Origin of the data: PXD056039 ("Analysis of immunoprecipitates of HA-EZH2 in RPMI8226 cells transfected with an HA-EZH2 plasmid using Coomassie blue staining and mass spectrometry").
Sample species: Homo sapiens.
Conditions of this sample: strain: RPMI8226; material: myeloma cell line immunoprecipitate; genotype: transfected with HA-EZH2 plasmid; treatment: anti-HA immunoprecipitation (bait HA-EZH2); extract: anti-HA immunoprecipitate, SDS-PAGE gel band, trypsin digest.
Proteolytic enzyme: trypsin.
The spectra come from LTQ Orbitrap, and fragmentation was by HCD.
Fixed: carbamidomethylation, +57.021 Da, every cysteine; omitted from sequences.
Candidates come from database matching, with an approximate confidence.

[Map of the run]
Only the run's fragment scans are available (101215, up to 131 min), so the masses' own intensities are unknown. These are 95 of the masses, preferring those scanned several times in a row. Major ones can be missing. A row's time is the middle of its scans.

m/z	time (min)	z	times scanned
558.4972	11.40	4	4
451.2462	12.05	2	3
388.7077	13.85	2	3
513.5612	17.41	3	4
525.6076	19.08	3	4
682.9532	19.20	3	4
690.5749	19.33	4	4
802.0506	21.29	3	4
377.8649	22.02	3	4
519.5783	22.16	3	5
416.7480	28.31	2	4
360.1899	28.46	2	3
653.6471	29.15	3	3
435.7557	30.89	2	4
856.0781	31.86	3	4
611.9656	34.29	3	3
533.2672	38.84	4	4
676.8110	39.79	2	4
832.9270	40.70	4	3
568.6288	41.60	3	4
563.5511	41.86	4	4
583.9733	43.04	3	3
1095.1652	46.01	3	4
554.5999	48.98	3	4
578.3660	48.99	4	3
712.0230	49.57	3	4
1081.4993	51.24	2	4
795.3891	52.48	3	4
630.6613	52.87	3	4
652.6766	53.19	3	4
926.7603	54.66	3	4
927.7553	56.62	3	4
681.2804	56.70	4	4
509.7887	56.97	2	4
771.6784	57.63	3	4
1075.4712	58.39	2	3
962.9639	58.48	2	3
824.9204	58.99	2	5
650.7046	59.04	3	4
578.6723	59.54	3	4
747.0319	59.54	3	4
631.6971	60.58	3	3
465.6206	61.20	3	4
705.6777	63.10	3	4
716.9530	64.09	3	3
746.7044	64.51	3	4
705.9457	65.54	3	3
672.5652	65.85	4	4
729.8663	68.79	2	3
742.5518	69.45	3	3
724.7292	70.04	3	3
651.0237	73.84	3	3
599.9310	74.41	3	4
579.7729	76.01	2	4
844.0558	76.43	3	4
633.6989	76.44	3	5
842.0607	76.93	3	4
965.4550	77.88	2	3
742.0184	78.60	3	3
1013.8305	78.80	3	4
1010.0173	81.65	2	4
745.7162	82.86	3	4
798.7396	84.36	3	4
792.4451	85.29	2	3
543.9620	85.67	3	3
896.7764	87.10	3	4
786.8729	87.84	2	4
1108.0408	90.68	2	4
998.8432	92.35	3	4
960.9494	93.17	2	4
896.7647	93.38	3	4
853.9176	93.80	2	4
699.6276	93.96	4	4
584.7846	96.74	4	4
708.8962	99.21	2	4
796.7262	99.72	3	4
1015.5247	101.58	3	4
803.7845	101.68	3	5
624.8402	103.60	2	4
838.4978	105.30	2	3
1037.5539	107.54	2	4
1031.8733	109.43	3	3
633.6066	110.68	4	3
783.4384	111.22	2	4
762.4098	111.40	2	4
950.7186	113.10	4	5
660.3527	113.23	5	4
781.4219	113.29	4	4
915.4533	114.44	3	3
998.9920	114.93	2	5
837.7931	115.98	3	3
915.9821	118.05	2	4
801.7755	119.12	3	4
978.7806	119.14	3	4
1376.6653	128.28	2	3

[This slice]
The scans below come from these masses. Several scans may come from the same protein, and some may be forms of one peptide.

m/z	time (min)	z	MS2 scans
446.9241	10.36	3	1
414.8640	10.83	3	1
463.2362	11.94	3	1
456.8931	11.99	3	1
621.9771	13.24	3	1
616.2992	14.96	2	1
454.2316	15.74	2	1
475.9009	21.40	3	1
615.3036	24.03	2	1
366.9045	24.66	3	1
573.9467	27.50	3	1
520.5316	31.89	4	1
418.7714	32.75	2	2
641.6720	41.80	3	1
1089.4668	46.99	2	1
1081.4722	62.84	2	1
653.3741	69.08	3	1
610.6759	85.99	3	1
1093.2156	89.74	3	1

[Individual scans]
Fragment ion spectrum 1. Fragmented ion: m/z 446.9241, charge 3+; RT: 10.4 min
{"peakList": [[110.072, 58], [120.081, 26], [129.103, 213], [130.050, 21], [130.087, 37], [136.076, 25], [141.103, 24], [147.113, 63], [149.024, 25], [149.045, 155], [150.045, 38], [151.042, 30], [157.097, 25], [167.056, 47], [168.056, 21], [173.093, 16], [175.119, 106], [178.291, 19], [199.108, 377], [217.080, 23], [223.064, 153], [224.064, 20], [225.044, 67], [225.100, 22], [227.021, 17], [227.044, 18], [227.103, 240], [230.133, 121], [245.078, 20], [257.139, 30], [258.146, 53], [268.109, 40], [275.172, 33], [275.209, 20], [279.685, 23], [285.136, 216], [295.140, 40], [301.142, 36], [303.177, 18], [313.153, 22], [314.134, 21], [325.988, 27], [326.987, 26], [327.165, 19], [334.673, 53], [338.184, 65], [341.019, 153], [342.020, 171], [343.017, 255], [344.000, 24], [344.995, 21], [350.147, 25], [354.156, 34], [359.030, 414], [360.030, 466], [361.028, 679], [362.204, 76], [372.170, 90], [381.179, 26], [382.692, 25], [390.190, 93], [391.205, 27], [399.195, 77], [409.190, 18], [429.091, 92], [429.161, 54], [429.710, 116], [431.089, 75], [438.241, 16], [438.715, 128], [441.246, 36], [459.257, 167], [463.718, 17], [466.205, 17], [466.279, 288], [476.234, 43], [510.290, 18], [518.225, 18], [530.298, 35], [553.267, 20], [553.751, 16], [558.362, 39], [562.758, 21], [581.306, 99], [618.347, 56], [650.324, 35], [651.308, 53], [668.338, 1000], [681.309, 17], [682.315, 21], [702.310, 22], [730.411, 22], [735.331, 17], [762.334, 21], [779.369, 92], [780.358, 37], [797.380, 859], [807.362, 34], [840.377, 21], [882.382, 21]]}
Assignments:
  110.072 H immonium
  129.103 y1-H2O
  130.087 y1-NH3
  147.113 y1
  275.209 y2
  279.685 y5^2+
  382.692 b7-NH3^2+
  391.205 b7^2+
  441.246 prec-NH3^3+
  510.290 b4
  558.362 y5
  730.411 y7
Assignment: KMLHVGDPSVKK
Probability correct: 85%
Alternatives: other, 15%
Source protein: Plakophilin-2 (PKP2, Q99959)
Probably mixed in: FHSPPDKDEAEAPSQK (4+, m/z 446.46): y2 275.172, b2 285.136, y3 362.204, b3 372.170, y4 459.257, y5 530.298

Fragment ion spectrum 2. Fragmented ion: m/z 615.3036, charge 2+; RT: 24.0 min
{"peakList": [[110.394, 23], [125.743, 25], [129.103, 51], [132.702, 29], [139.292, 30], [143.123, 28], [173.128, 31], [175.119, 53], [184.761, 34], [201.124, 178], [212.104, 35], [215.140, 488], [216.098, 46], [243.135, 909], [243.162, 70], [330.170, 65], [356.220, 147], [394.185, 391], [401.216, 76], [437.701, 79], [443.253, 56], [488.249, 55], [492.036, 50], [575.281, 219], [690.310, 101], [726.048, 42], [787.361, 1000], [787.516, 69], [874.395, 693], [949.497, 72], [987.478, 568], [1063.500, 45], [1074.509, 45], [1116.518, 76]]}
Assignments:
  173.128 internal IS-CO
  175.119 y1
  201.124 internal IS
  215.140 a2
  243.135 b2
  330.170 internal EIS
  356.220 b3
  394.185 y7^2+
  401.216 y3
  437.701 y8^2+
  443.253 b4
  488.249 y4
  575.281 y5
  690.310 y6
  787.361 y7
  874.395 y8
  987.478 y9
  1116.518 y10
Assignment: LEISPDSSPER
Probability correct: 99%
Source protein: Plakophilin-2 (PKP2, Q99959)

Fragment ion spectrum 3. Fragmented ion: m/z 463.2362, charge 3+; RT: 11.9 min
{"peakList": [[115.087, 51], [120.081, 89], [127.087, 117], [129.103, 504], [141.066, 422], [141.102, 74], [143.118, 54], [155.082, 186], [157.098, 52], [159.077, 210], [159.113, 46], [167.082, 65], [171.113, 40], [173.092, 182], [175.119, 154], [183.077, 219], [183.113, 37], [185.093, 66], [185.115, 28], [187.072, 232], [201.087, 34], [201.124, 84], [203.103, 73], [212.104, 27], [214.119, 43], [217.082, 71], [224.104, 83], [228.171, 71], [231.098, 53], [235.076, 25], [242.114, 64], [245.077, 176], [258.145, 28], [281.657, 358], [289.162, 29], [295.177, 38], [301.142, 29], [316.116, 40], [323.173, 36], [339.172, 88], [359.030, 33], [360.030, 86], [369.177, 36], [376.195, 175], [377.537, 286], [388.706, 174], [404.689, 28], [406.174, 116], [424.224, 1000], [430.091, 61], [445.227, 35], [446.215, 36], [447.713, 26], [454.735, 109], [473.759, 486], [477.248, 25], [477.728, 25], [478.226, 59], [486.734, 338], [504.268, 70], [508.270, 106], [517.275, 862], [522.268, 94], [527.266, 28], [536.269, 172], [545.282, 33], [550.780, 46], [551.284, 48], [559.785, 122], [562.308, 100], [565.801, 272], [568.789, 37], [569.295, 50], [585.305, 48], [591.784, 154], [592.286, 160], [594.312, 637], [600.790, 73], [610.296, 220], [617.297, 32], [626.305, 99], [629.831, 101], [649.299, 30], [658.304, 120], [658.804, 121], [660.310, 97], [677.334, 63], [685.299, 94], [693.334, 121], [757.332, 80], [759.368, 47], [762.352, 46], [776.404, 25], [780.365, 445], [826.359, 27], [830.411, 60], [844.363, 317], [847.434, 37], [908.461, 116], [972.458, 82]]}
Assignments:
  127.087 internal GP-CO
  143.118 internal VA-CO
  155.082 internal GP
  157.098 internal PS-CO
  167.082 internal PS-H2O
  171.113 internal VA
  173.092 a2
  175.119 y1
  183.077 b2-H2O
  185.093 internal PS
  201.087 b2
  224.104 internal GPS-H2O
  242.114 internal GPS
  258.145 internal SVA
  281.657 y5^2+
  339.172 y6^2+
  377.537 y11^3+
  388.706 y7^2+
  424.224 y8^2+
  473.759 y9^2+
  508.270 y10-H2O^2+
  517.275 y10^2+
  545.282 y5-NH3
  562.308 y5
  565.801 y11^2+
  569.295 internal PSVAVD
  585.305 y12-H2O^2+
  594.312 y12^2+
  629.831 y13^2+
  660.310 y6-NH3
  677.334 y6
  776.404 y7
  830.411 y8-NH3
  847.434 y8
Assignment: EAGPSVAVDSSGRR
Probability correct: 99%
Source protein: Plakophilin-2 (PKP2, Q99959)
Probably mixed in: ADEVKSM[Oxidation]FSSNR (3+, m/z 462.88): b2 187.072, y2 289.162, b3 316.116, y3 376.195, y5 610.296, y6 757.332, y7 844.363, y8 972.458

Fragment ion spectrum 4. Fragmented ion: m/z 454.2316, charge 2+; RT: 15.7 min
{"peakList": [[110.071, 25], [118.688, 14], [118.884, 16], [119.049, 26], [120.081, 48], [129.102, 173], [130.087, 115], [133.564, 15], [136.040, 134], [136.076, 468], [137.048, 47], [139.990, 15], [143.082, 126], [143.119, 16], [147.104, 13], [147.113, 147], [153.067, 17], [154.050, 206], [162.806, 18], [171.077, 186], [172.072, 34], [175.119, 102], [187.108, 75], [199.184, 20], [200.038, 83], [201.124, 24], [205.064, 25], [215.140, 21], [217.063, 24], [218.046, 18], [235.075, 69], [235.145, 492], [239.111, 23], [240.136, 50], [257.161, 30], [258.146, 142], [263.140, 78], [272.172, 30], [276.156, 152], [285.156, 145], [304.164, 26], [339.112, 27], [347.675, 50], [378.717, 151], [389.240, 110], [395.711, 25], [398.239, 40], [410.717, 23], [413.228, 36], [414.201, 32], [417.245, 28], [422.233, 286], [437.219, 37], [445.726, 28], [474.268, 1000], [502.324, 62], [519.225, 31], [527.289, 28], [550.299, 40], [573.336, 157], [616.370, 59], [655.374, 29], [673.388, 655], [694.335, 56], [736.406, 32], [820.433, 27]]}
Assignments:
  129.102 y1-H2O
  130.087 y1-NH3
  147.113 y1
  171.077 b2-CH4SO
  217.063 b2-H2O
  235.075 b2
  258.146 y2-H2O
  276.156 y2
  285.156 internal GNL
  378.717 y7-CH4SO^2+
  389.240 y3
  398.239 internal GNLL
  410.717 y7^2+
  422.233 prec-CH4SO^2+
  502.324 y4
  519.225 b5
  616.370 y5
  655.374 y6-H2O
  673.388 y6
  820.433 y7
Assignment: SM[Oxidation]GNLLEK
Probability correct: 99%
Source protein: Plakophilin-2 (PKP2, Q99959)

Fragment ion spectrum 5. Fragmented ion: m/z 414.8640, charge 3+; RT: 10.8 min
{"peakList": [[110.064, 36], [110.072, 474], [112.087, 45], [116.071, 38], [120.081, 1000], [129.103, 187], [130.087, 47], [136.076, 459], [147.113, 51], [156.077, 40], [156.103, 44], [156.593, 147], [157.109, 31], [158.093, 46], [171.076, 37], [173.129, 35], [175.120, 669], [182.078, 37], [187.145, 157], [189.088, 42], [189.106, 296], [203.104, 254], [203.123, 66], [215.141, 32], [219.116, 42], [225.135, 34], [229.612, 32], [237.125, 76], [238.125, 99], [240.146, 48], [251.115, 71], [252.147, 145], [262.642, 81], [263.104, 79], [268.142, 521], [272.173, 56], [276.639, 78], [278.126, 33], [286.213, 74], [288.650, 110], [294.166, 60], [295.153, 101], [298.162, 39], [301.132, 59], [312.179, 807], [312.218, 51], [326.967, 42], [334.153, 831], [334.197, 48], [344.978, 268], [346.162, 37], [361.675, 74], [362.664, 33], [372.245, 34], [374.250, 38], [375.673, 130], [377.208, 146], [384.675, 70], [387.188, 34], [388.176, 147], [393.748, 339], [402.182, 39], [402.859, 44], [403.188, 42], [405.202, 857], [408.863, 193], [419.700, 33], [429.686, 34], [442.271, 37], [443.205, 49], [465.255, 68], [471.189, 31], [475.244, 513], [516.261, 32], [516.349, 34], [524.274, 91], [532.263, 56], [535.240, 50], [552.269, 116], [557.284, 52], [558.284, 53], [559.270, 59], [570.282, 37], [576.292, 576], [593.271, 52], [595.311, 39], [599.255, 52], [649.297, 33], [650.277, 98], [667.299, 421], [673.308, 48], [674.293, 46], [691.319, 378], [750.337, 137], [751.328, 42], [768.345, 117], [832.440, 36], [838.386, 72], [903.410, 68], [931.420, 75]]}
Assignments:
  110.072 H immonium
  112.087 R-NH3 immonium
  120.081 F immonium
  136.076 Y immonium
  156.593 y2^2+
  157.109 y1-H2O
  158.093 y1-NH3
  175.120 y1
  203.104 b3^2+
  229.612 y3-NH3^2+
  238.125 y3^2+
  240.146 a2
  251.115 b2-NH3
  263.104 internal FD
  268.142 b2
  276.639 b4^2+
  288.650 y4^2+
  294.166 y2-H2O
  295.153 y2-NH3
  301.132 internal YH
  312.179 y2
  334.153 b5^2+
  346.162 y5^2+
  375.673 b6-H2O^2+
  377.208 a3
  384.675 b6^2+
  387.188 b3-H2O
  388.176 b3-NH3
  402.182 internal TYH
  405.202 b3
  408.863 prec-H2O^3+
  419.700 y6^2+
  475.244 y3
  524.274 a4
  535.240 b4-NH3
  552.269 b4
  558.284 y4-H2O
  559.270 y4-NH3
  576.292 y4
  650.277 b5-NH3
  667.299 b5
  673.308 y5-H2O
  674.293 y5-NH3
  691.319 y5
  750.337 b6-H2O
  768.345 b6
  838.386 y6
Assignment: [Gln->pyro-Glu]-QRHFDTYHR
Probability correct: 99%
Source protein: Plakophilin-2 (PKP2, Q99959)

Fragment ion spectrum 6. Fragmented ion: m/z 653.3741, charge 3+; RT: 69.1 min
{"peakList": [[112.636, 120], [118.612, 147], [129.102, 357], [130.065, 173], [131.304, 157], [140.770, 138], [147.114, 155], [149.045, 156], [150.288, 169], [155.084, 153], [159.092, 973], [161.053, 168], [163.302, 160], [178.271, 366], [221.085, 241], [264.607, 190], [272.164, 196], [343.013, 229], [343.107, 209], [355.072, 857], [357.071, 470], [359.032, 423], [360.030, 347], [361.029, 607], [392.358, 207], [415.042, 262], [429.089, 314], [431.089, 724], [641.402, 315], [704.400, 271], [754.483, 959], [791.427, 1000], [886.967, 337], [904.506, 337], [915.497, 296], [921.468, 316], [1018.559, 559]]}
Assignments:
  129.102 y1-H2O
  147.114 y1
  159.092 W immonium
  272.164 internal ITG
  641.402 b6
  704.400 y6
  754.483 b7
  791.427 y7
  904.506 y8
  915.497 y16^2+
  1018.559 y9
Assignment: KQITGLLWNLSSNDKLK
Probability correct: 99%
Source protein: a variant or close relative of Plakophilin-2 (PKP2, Q99959)

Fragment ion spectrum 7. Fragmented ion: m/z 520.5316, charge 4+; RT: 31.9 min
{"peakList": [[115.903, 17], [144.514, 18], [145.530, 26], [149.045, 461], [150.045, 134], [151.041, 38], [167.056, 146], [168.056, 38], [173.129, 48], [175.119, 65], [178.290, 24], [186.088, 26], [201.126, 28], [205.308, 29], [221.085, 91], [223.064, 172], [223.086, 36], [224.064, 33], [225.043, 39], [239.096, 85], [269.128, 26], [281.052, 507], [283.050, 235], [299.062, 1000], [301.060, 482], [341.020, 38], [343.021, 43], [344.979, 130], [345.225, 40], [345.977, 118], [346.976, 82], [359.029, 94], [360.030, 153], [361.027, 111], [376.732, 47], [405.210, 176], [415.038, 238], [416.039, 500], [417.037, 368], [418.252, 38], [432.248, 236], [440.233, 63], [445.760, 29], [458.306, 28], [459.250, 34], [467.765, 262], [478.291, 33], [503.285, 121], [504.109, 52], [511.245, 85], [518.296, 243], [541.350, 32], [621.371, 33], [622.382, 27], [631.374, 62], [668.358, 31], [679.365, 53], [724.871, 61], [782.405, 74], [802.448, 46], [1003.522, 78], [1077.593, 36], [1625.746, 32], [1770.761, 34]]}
Assignments:
  175.119 y1
  405.210 y3
  432.248 b8^2+
  459.250 b9-NH3^2+
  467.765 b9^2+
  478.291 b4
  503.285 b10^2+
  518.296 y4
  631.374 y5
  724.871 b16^2+
  802.448 y7
  1003.522 y10
Assignment: RAHLTVGQAAAGGSGNLLTER
Probability correct: 99%
Source protein: Plakophilin-2 (PKP2, Q99959)

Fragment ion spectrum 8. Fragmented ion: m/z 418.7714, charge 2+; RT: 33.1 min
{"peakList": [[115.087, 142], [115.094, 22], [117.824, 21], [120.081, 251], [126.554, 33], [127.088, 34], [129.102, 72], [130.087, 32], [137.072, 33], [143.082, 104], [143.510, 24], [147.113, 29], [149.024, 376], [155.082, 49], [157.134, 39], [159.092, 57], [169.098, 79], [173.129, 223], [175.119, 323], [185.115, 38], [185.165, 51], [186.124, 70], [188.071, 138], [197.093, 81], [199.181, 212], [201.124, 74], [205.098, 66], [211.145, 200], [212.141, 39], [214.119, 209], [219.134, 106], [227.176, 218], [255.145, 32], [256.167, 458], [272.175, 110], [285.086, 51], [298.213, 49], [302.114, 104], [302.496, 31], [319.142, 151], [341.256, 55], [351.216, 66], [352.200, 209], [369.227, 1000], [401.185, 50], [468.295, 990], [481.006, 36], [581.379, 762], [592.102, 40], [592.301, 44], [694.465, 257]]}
Assignments:
  115.087 a2
  143.082 b2
  175.119 y1
  199.181 internal LL-CO
  227.176 internal LL
  255.145 y2-NH3
  256.167 b3
  272.175 y2
  298.213 internal ALL
  351.216 y3-H2O
  352.200 y3-NH3
  369.227 y3
  468.295 y4
  581.379 y5
  694.465 y6
Assignment: AALLVPPR
Probability correct: 99%
Source protein: Plakophilin-2 (PKP2, Q99959)

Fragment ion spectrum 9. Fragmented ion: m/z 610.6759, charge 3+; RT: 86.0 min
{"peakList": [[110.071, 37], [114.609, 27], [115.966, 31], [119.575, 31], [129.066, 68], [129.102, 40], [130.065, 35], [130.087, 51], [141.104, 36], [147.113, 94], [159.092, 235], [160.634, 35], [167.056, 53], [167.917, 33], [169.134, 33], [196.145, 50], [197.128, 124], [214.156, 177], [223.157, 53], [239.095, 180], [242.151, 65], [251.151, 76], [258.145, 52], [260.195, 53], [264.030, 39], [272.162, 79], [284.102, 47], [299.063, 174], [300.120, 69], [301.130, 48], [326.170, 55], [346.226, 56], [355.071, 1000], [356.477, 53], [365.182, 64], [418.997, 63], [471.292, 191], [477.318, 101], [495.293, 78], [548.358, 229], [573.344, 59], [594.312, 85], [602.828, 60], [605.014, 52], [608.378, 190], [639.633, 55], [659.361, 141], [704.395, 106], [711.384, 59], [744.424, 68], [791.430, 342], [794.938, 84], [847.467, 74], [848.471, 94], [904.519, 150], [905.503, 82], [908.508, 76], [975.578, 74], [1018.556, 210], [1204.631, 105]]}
Relative to scan 6, this peptide measures about 128.09 Da lighter. The peaks in common include scan 6's y1, y6, y7, y8 and y9.
Assignments:
  129.102 y1-H2O
  130.087 y1-NH3
  147.113 y1
  159.092 W immonium
  214.156 a2
  242.151 b2
  260.195 y2
  272.162 internal ITG
  326.170 b3-NH3
  495.293 b5-H2O
  594.312 y10-NH3^2+
  602.828 y10^2+
  608.378 b6-H2O
  659.361 y11^2+
  704.395 y6
  744.424 y13^2+
  791.430 y7
  794.938 y14^2+
  904.519 y8
  908.508 b8-H2O
  1018.556 y9
  1204.631 y10
Assignment: QITGLLWNLSSNDKLK
Probability correct: 99%
Source protein: a variant or close relative of Plakophilin-2 (PKP2, Q99959)

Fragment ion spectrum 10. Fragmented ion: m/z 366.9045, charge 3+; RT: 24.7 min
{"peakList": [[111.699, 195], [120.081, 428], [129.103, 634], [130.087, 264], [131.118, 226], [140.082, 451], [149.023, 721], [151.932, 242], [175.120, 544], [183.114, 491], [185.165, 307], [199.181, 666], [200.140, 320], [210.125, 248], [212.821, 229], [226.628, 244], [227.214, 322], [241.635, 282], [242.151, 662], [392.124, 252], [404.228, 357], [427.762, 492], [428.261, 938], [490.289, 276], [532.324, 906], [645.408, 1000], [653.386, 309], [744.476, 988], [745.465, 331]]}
Assignments:
  175.120 y1
  199.181 a2
  242.151 internal LQ
  404.228 y3
  427.762 y7-H2O^2+
  428.261 y7-NH3^2+
  532.324 y4
  645.408 y5
  744.476 y6
Assignment: LLQVLKQTR
Probability correct: 99%
Source protein: Plakophilin-2 (PKP2, Q99959)

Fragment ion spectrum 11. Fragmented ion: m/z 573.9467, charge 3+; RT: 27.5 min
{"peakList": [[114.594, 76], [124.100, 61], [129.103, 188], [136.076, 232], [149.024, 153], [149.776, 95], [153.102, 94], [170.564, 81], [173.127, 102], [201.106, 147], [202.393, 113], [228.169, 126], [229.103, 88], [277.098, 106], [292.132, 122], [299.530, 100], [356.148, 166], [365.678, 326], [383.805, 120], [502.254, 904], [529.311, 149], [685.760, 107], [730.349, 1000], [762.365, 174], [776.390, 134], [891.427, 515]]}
Assignments:
  129.103 y1-H2O
  136.076 Y immonium
  201.106 internal PM-CO
  228.169 b2
  229.103 internal PM
  292.132 internal QY
  356.148 internal PEE
  365.678 y6^2+
  502.254 y4
  730.349 y6
  891.427 b7
Assignment: VKEQYQDVPMPEEK
Probability correct: 90%
Source protein: Plakophilin-2 (PKP2, Q99959)

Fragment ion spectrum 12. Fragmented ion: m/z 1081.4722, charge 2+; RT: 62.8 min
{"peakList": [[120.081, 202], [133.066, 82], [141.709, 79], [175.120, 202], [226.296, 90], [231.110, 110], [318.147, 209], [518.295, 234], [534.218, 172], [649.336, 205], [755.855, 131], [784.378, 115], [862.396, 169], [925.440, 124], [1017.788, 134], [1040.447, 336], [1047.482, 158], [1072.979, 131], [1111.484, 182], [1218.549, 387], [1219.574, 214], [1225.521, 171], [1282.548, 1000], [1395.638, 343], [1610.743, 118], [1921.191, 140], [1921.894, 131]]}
Assignments:
  120.081 F immonium
  175.120 y1
  318.147 b3-H2O
  518.295 y4
  534.218 b5-H2O
  649.336 y5
  862.396 b8-H2O
  1040.447 y8
  1047.482 y9-CH4SO
  1072.979 prec-NH3^2+
  1111.484 y9
  1218.549 y11-CH4SO
  1225.521 y10
  1282.548 y11
  1395.638 y12
  1610.743 y14
Assignment: STFTDSQLGNADM[Oxidation]EMTLER
Probability correct: 95%
Source protein: Plakophilin-2 (PKP2, Q99959)

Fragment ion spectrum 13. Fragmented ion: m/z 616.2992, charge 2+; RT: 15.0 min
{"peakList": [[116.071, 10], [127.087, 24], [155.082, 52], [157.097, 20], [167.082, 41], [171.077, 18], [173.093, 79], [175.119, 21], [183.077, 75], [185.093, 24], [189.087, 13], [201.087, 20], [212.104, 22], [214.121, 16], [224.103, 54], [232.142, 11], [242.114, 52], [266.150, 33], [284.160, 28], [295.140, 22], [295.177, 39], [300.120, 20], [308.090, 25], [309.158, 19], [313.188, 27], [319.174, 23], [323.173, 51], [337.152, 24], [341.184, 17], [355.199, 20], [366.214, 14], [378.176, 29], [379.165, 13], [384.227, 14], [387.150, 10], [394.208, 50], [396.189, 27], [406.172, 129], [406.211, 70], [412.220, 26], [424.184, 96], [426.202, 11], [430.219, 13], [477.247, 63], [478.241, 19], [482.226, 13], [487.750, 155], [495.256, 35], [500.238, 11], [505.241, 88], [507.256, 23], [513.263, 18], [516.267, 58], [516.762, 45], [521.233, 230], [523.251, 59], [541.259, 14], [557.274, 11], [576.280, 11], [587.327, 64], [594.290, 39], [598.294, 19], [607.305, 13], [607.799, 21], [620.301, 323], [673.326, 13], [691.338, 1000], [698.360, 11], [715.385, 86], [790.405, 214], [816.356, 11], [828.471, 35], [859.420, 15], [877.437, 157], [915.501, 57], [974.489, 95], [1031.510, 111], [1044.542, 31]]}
Relative to scan 3, the neutral mass is about 156.10 Da lighter. Shared peaks include that scan's b2 and y1. Moved by the same mass, divided by the ion's charge: that scan's y5 to 406.211 (y4 here), y6 to 521.233 (y5 here), y7 to 620.301 (y6 here), y8 to 691.338 (y7 here), y11^2+ to 487.750 (y10^2+ here).
Assignments:
  127.087 internal GP-CO
  155.082 internal GP
  157.097 internal PS-CO
  167.082 internal PS-H2O
  173.093 a2
  175.119 y1
  183.077 b2-H2O
  185.093 internal PS
  201.087 b2
  224.103 internal GPS-H2O
  232.142 y2
  242.114 internal GPS
  266.150 internal PSV-H2O
  284.160 internal PSV
  319.174 y3
  337.152 b4-H2O
  341.184 internal GPSV
  355.199 internal PSVA
  406.211 y4
  424.184 b5-H2O
  430.219 y9-H2O^2+
  487.750 y10^2+
  507.256 y11-H2O^2+
  516.267 y11^2+
  521.233 y5
  523.251 b6-H2O
  541.259 b6
  594.290 b7-H2O
  620.301 y6
  673.326 y7-H2O
  691.338 y7
  790.405 y8
  859.420 y9-H2O
  877.437 y9
  974.489 y10
  1031.510 y11
Assignment: EAGPSVAVDSSGR
Probability correct: 99%
Source protein: Plakophilin-2 (PKP2, Q99959)
Probably mixed in: STESLQANVQR (2+, m/z 616.81): b2 189.087, y5 587.327, y6 715.385, y7 828.471, y8 915.501, y9 1044.542

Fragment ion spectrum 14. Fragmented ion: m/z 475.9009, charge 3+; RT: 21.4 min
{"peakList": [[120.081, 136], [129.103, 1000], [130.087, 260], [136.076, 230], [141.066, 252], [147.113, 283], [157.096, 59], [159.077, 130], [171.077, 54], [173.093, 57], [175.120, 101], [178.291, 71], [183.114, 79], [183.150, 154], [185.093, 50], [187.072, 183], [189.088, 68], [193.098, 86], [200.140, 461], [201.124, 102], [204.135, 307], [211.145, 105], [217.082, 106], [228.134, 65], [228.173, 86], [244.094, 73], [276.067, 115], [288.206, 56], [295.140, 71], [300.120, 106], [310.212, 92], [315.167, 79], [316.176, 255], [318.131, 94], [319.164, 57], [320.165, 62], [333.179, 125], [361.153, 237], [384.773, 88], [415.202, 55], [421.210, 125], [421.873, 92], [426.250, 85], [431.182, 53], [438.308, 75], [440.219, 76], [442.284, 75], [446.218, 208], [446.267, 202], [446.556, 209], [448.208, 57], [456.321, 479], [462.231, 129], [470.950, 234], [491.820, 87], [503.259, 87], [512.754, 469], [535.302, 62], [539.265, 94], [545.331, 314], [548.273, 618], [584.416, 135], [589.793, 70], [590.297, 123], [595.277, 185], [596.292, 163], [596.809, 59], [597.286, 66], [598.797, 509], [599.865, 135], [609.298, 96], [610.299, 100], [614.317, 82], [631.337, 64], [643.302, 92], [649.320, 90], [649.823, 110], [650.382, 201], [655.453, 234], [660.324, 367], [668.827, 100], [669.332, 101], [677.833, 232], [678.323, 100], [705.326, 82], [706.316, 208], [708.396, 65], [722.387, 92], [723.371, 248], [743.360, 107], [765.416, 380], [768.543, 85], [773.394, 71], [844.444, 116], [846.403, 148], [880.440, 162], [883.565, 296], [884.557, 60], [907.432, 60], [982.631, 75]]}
Assignments:
  136.076 Y immonium
  175.120 y1
  316.176 y5^2+
  462.231 y7^2+
  512.754 y8^2+
  539.265 y9-H2O^2+
  548.273 y9^2+
  589.793 y10-H2O^2+
  598.797 y10^2+
  614.317 y5-NH3
  649.320 y11^2+
  649.823 y11^2+ M+1
  668.827 y12-H2O^2+
  669.332 y12-H2O^2+ M+1
  677.833 y12^2+
  743.360 y6-NH3
Assignment: AGTTATYEGRWGR
Probability correct: 99%
Source protein: Plakophilin-2 (PKP2, Q99959)
Probably mixed in: KTSEVDLAKPLVK (3+, m/z 476.62): y1 147.113, y4 456.321, y5 584.416, y6 655.453, b6 660.324, b8 844.444, y8 883.565, y9 982.631

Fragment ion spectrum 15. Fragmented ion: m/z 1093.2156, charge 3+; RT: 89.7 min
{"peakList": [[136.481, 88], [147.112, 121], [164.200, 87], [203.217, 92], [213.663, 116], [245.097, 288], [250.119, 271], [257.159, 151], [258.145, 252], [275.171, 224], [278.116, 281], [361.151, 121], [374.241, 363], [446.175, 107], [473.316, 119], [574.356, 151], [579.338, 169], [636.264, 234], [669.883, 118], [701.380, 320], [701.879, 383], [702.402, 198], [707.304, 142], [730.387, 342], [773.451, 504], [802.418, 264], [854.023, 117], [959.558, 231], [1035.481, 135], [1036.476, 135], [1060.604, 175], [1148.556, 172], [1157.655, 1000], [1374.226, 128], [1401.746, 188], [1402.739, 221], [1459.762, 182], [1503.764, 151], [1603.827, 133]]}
Assignments:
  147.112 y1
  245.097 internal PM[Oxidation]
  250.119 a2
  257.159 y2-H2O
  258.145 y2-NH3
  275.171 y2
  278.116 b2
  361.151 b3-H2O
  374.241 y3
  473.316 y4
  574.356 y5
  579.338 y11^2+
  636.264 b5
  701.380 y13^2+
  701.879 y13^2+ M+1
  702.402 y6
  707.304 b6
  773.451 y7
  959.558 y9
  1035.481 b10
  1036.476 b10 M+1
  1060.604 y10
  1148.556 b11
  1157.655 y11
  1401.746 y13
  1402.739 y13 M+1
  1503.764 b14
Assignment: NYTQEASLGALQNLTAGSGPM[Oxidation]PTSVAQTVVQK
Probability correct: 99%
Source protein: Plakophilin-2 (PKP2, Q99959)

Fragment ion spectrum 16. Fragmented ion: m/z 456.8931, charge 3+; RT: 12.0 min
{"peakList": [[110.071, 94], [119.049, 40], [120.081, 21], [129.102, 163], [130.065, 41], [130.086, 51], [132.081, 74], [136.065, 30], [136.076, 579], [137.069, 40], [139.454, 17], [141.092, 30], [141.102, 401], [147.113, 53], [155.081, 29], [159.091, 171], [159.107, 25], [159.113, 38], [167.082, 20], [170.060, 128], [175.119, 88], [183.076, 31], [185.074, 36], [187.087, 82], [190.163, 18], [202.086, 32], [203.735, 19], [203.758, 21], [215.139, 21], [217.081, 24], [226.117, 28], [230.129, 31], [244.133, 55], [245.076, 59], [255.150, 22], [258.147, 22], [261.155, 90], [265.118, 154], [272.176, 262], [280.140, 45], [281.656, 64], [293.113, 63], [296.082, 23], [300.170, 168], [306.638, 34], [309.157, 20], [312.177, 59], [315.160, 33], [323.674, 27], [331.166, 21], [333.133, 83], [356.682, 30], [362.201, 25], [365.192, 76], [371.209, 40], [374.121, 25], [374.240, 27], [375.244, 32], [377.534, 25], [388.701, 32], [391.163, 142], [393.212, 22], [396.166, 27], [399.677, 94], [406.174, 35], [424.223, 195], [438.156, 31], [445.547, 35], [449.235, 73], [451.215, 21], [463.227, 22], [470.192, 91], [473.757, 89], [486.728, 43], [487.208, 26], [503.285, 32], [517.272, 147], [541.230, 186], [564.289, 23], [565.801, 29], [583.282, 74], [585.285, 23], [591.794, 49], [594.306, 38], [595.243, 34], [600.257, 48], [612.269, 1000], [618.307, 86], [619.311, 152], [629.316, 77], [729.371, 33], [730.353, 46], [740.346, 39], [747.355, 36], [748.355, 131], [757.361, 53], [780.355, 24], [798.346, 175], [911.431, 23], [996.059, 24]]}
Assignments:
  129.102 y1-H2O
  130.086 y1-NH3
  136.076 Y immonium
  147.113 y1
  159.091 W immonium
  258.147 y2-NH3
  315.160 b6^2+
  362.201 y3
  449.235 y4
  451.215 prec-NH3^3+
  583.282 y11-NH3^2+
  591.794 y11^2+
  629.316 b6
  729.371 a7
  740.346 y6
  757.361 b7
Assignment: WGRGTAQYSSQK
Probability correct: 99%
Source protein: Plakophilin-2 (PKP2, Q99959)

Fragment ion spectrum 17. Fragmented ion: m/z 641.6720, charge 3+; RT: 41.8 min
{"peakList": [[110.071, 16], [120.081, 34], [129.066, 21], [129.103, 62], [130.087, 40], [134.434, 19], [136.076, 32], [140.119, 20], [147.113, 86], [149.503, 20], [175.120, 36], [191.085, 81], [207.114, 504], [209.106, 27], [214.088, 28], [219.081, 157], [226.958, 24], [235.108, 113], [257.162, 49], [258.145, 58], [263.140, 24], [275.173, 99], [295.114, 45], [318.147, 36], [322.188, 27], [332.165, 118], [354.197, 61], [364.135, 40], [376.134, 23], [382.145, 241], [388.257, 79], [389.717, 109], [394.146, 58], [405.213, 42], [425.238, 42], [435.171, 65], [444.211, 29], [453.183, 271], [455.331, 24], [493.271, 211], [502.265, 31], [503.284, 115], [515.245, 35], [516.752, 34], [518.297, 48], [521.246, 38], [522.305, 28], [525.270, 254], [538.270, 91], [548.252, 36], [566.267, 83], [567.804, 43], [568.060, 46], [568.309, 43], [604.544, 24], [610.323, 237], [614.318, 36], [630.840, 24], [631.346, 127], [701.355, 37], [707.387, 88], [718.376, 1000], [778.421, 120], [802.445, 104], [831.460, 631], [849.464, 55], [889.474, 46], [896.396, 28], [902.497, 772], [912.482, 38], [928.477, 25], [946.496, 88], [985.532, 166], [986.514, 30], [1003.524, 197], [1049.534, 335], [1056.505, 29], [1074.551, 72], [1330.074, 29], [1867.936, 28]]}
Relative to scan 7, this peptide measures about 156.10 Da lighter. Recurring here: that scan's y1, y3, y4, y7 and y10. Moved by the same mass, divided by the ion's charge: that scan's b4 to 322.188 (b3 here), b8^2+ to 354.197 (b7^2+ here), b9^2+ to 389.717 (b8^2+ here), b10^2+ to 425.238 (b9^2+ here).
Assignments:
  110.071 H immonium
  175.120 y1
  209.106 b2
  258.145 internal TVG
  322.188 b3
  354.197 b7^2+
  389.717 b8^2+
  405.213 y3
  425.238 b9^2+
  502.265 y10^2+
  518.297 y4
  522.305 b5
  701.355 y15^2+
  707.387 b7
  778.421 b8
  802.445 y7
  831.460 b9-H2O
  849.464 b9
  889.474 y8
  902.497 b10-H2O
  928.477 y9-H2O
  946.496 y9
  1003.524 y10
  1074.551 y11
Assignment: AHLTVGQAAAGGSGNLLTER
Probability correct: 99%
Source protein: Plakophilin-2 (PKP2, Q99959)
Probably mixed in: SFM[Oxidation]ALSQDIQK (2+, m/z 642.32): y1 147.113, b2 235.108, y2 275.173, b3 382.145, y3 388.257, b4 453.183, y4 503.284, b5 566.267, y5 631.346, y6 718.376, y9 1049.534

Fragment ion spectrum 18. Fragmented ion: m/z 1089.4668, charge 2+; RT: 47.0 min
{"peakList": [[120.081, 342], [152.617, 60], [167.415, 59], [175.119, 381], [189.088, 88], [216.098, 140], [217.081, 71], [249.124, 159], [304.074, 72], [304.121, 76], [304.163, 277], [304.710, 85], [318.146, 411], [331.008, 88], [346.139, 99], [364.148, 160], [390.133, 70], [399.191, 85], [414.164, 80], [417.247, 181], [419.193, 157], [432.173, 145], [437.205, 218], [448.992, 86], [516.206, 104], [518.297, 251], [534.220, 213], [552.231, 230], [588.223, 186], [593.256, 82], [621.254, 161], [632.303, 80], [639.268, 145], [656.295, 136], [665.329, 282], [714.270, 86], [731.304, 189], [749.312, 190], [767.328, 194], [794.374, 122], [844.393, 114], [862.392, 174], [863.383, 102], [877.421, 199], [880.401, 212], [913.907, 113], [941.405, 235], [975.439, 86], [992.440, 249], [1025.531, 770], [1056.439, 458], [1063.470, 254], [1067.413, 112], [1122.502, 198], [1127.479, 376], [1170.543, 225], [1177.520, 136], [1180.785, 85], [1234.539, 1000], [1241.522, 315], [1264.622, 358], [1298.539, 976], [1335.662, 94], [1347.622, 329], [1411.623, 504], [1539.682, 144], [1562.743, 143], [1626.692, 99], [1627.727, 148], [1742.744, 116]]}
Relative to scan 12, this peptide measures about 15.99 Da heavier. Shared peaks include that scan's y1 and y4. Moved by the same mass: that scan's y5 to 665.329, y8 to 1056.439, y9 to 1127.479, y10 to 1241.522, y11 to 1298.539.
Assignments:
  120.081 F immonium
  175.119 y1
  189.088 b2
  216.098 internal SQ
  217.081 internal TD
  249.124 internal TF
  304.163 y2
  318.146 b3-H2O
  417.247 y3
  419.193 b4-H2O
  432.173 internal TDSQ
  437.205 b4
  518.297 y4
  534.220 b5-H2O
  552.231 b5
  621.254 y10^2+
  639.268 b6
  665.329 y5
  749.312 b7-H2O
  767.328 b7
  794.374 y6
  862.392 b8-H2O
  863.383 b8-NH3
  880.401 b8
  941.405 y7
  992.440 y8-CH4SO
  1056.439 y8
  1063.470 y9-CH4SO
  1122.502 b11
  1127.479 y9
  1177.520 y10-CH4SO
  1234.539 y11-CH4SO
  1241.522 y10
  1298.539 y11
  1347.622 y12-CH4SO
  1411.623 y12
  1539.682 y13
  1626.692 y14
Assignment: STFTDSQLGNADM[Oxidation]EM[Oxidation]TLER
Probability correct: 99%
Source protein: Plakophilin-2 (PKP2, Q99959)

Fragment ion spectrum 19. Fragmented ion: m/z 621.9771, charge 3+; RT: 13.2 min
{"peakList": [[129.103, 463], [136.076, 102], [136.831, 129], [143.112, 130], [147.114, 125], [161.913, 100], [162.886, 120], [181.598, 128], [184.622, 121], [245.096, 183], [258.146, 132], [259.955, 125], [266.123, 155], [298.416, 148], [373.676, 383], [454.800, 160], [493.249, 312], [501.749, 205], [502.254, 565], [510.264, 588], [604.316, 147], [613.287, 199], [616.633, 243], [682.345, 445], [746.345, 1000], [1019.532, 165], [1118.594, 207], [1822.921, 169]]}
Assignments:
  129.103 y1-H2O
  136.076 Y immonium
  147.114 y1
  245.096 internal PM[Oxidation]
  258.146 y2-H2O
  373.676 y6^2+
  501.749 b8-NH3^2+
  502.254 y4
  510.264 b8^2+
  682.345 y6-CH4SO
  746.345 y6
  1019.532 b8
  1118.594 b9
Assignment: KVKEQYQDVPM[Oxidation]PEEK
Probability correct: 90%
Source protein: Plakophilin-2 (PKP2, Q99959)

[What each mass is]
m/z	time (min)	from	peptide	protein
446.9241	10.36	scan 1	KMLHVGDPSVKK	PKP2
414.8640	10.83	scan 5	[Gln->pyro-Glu]-QRHFDTYHR	PKP2
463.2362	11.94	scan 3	EAGPSVAVDSSGRR	PKP2
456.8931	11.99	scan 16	WGRGTAQYSSQK	PKP2
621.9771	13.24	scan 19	KVKEQYQDVPM[Oxidation]PEEK	PKP2
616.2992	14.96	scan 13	EAGPSVAVDSSGR	PKP2
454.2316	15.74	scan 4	SM[Oxidation]GNLLEK	PKP2
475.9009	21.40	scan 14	AGTTATYEGRWGR	PKP2
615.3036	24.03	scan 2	LEISPDSSPER	PKP2
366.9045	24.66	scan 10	LLQVLKQTR	PKP2
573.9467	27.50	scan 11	VKEQYQDVPMPEEK	PKP2
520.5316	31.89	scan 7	RAHLTVGQAAAGGSGNLLTER	PKP2
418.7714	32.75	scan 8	AALLVPPR	PKP2
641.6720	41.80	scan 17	AHLTVGQAAAGGSGNLLTER	PKP2
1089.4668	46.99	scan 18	STFTDSQLGNADM[Oxidation]EM[Oxidation]TLER	PKP2
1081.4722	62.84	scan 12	STFTDSQLGNADM[Oxidation]EMTLER	PKP2
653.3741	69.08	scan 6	KQITGLLWNLSSNDKLK	a variant or close relative of PKP2
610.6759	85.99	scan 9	QITGLLWNLSSNDKLK	a variant or close relative of PKP2
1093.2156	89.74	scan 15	NYTQEASLGALQNLTAGSGPM[Oxidation]PTSVAQTVVQK	PKP2

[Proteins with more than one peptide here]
- Scans 1, 2, 3, 4, 5, 6, 7, 8, 9, 10, 11, 12, 13, 14, 15, 16, 17, 18 and 19: 18 peptides of Plakophilin-2 (PKP2, Q99959) or of its close relatives.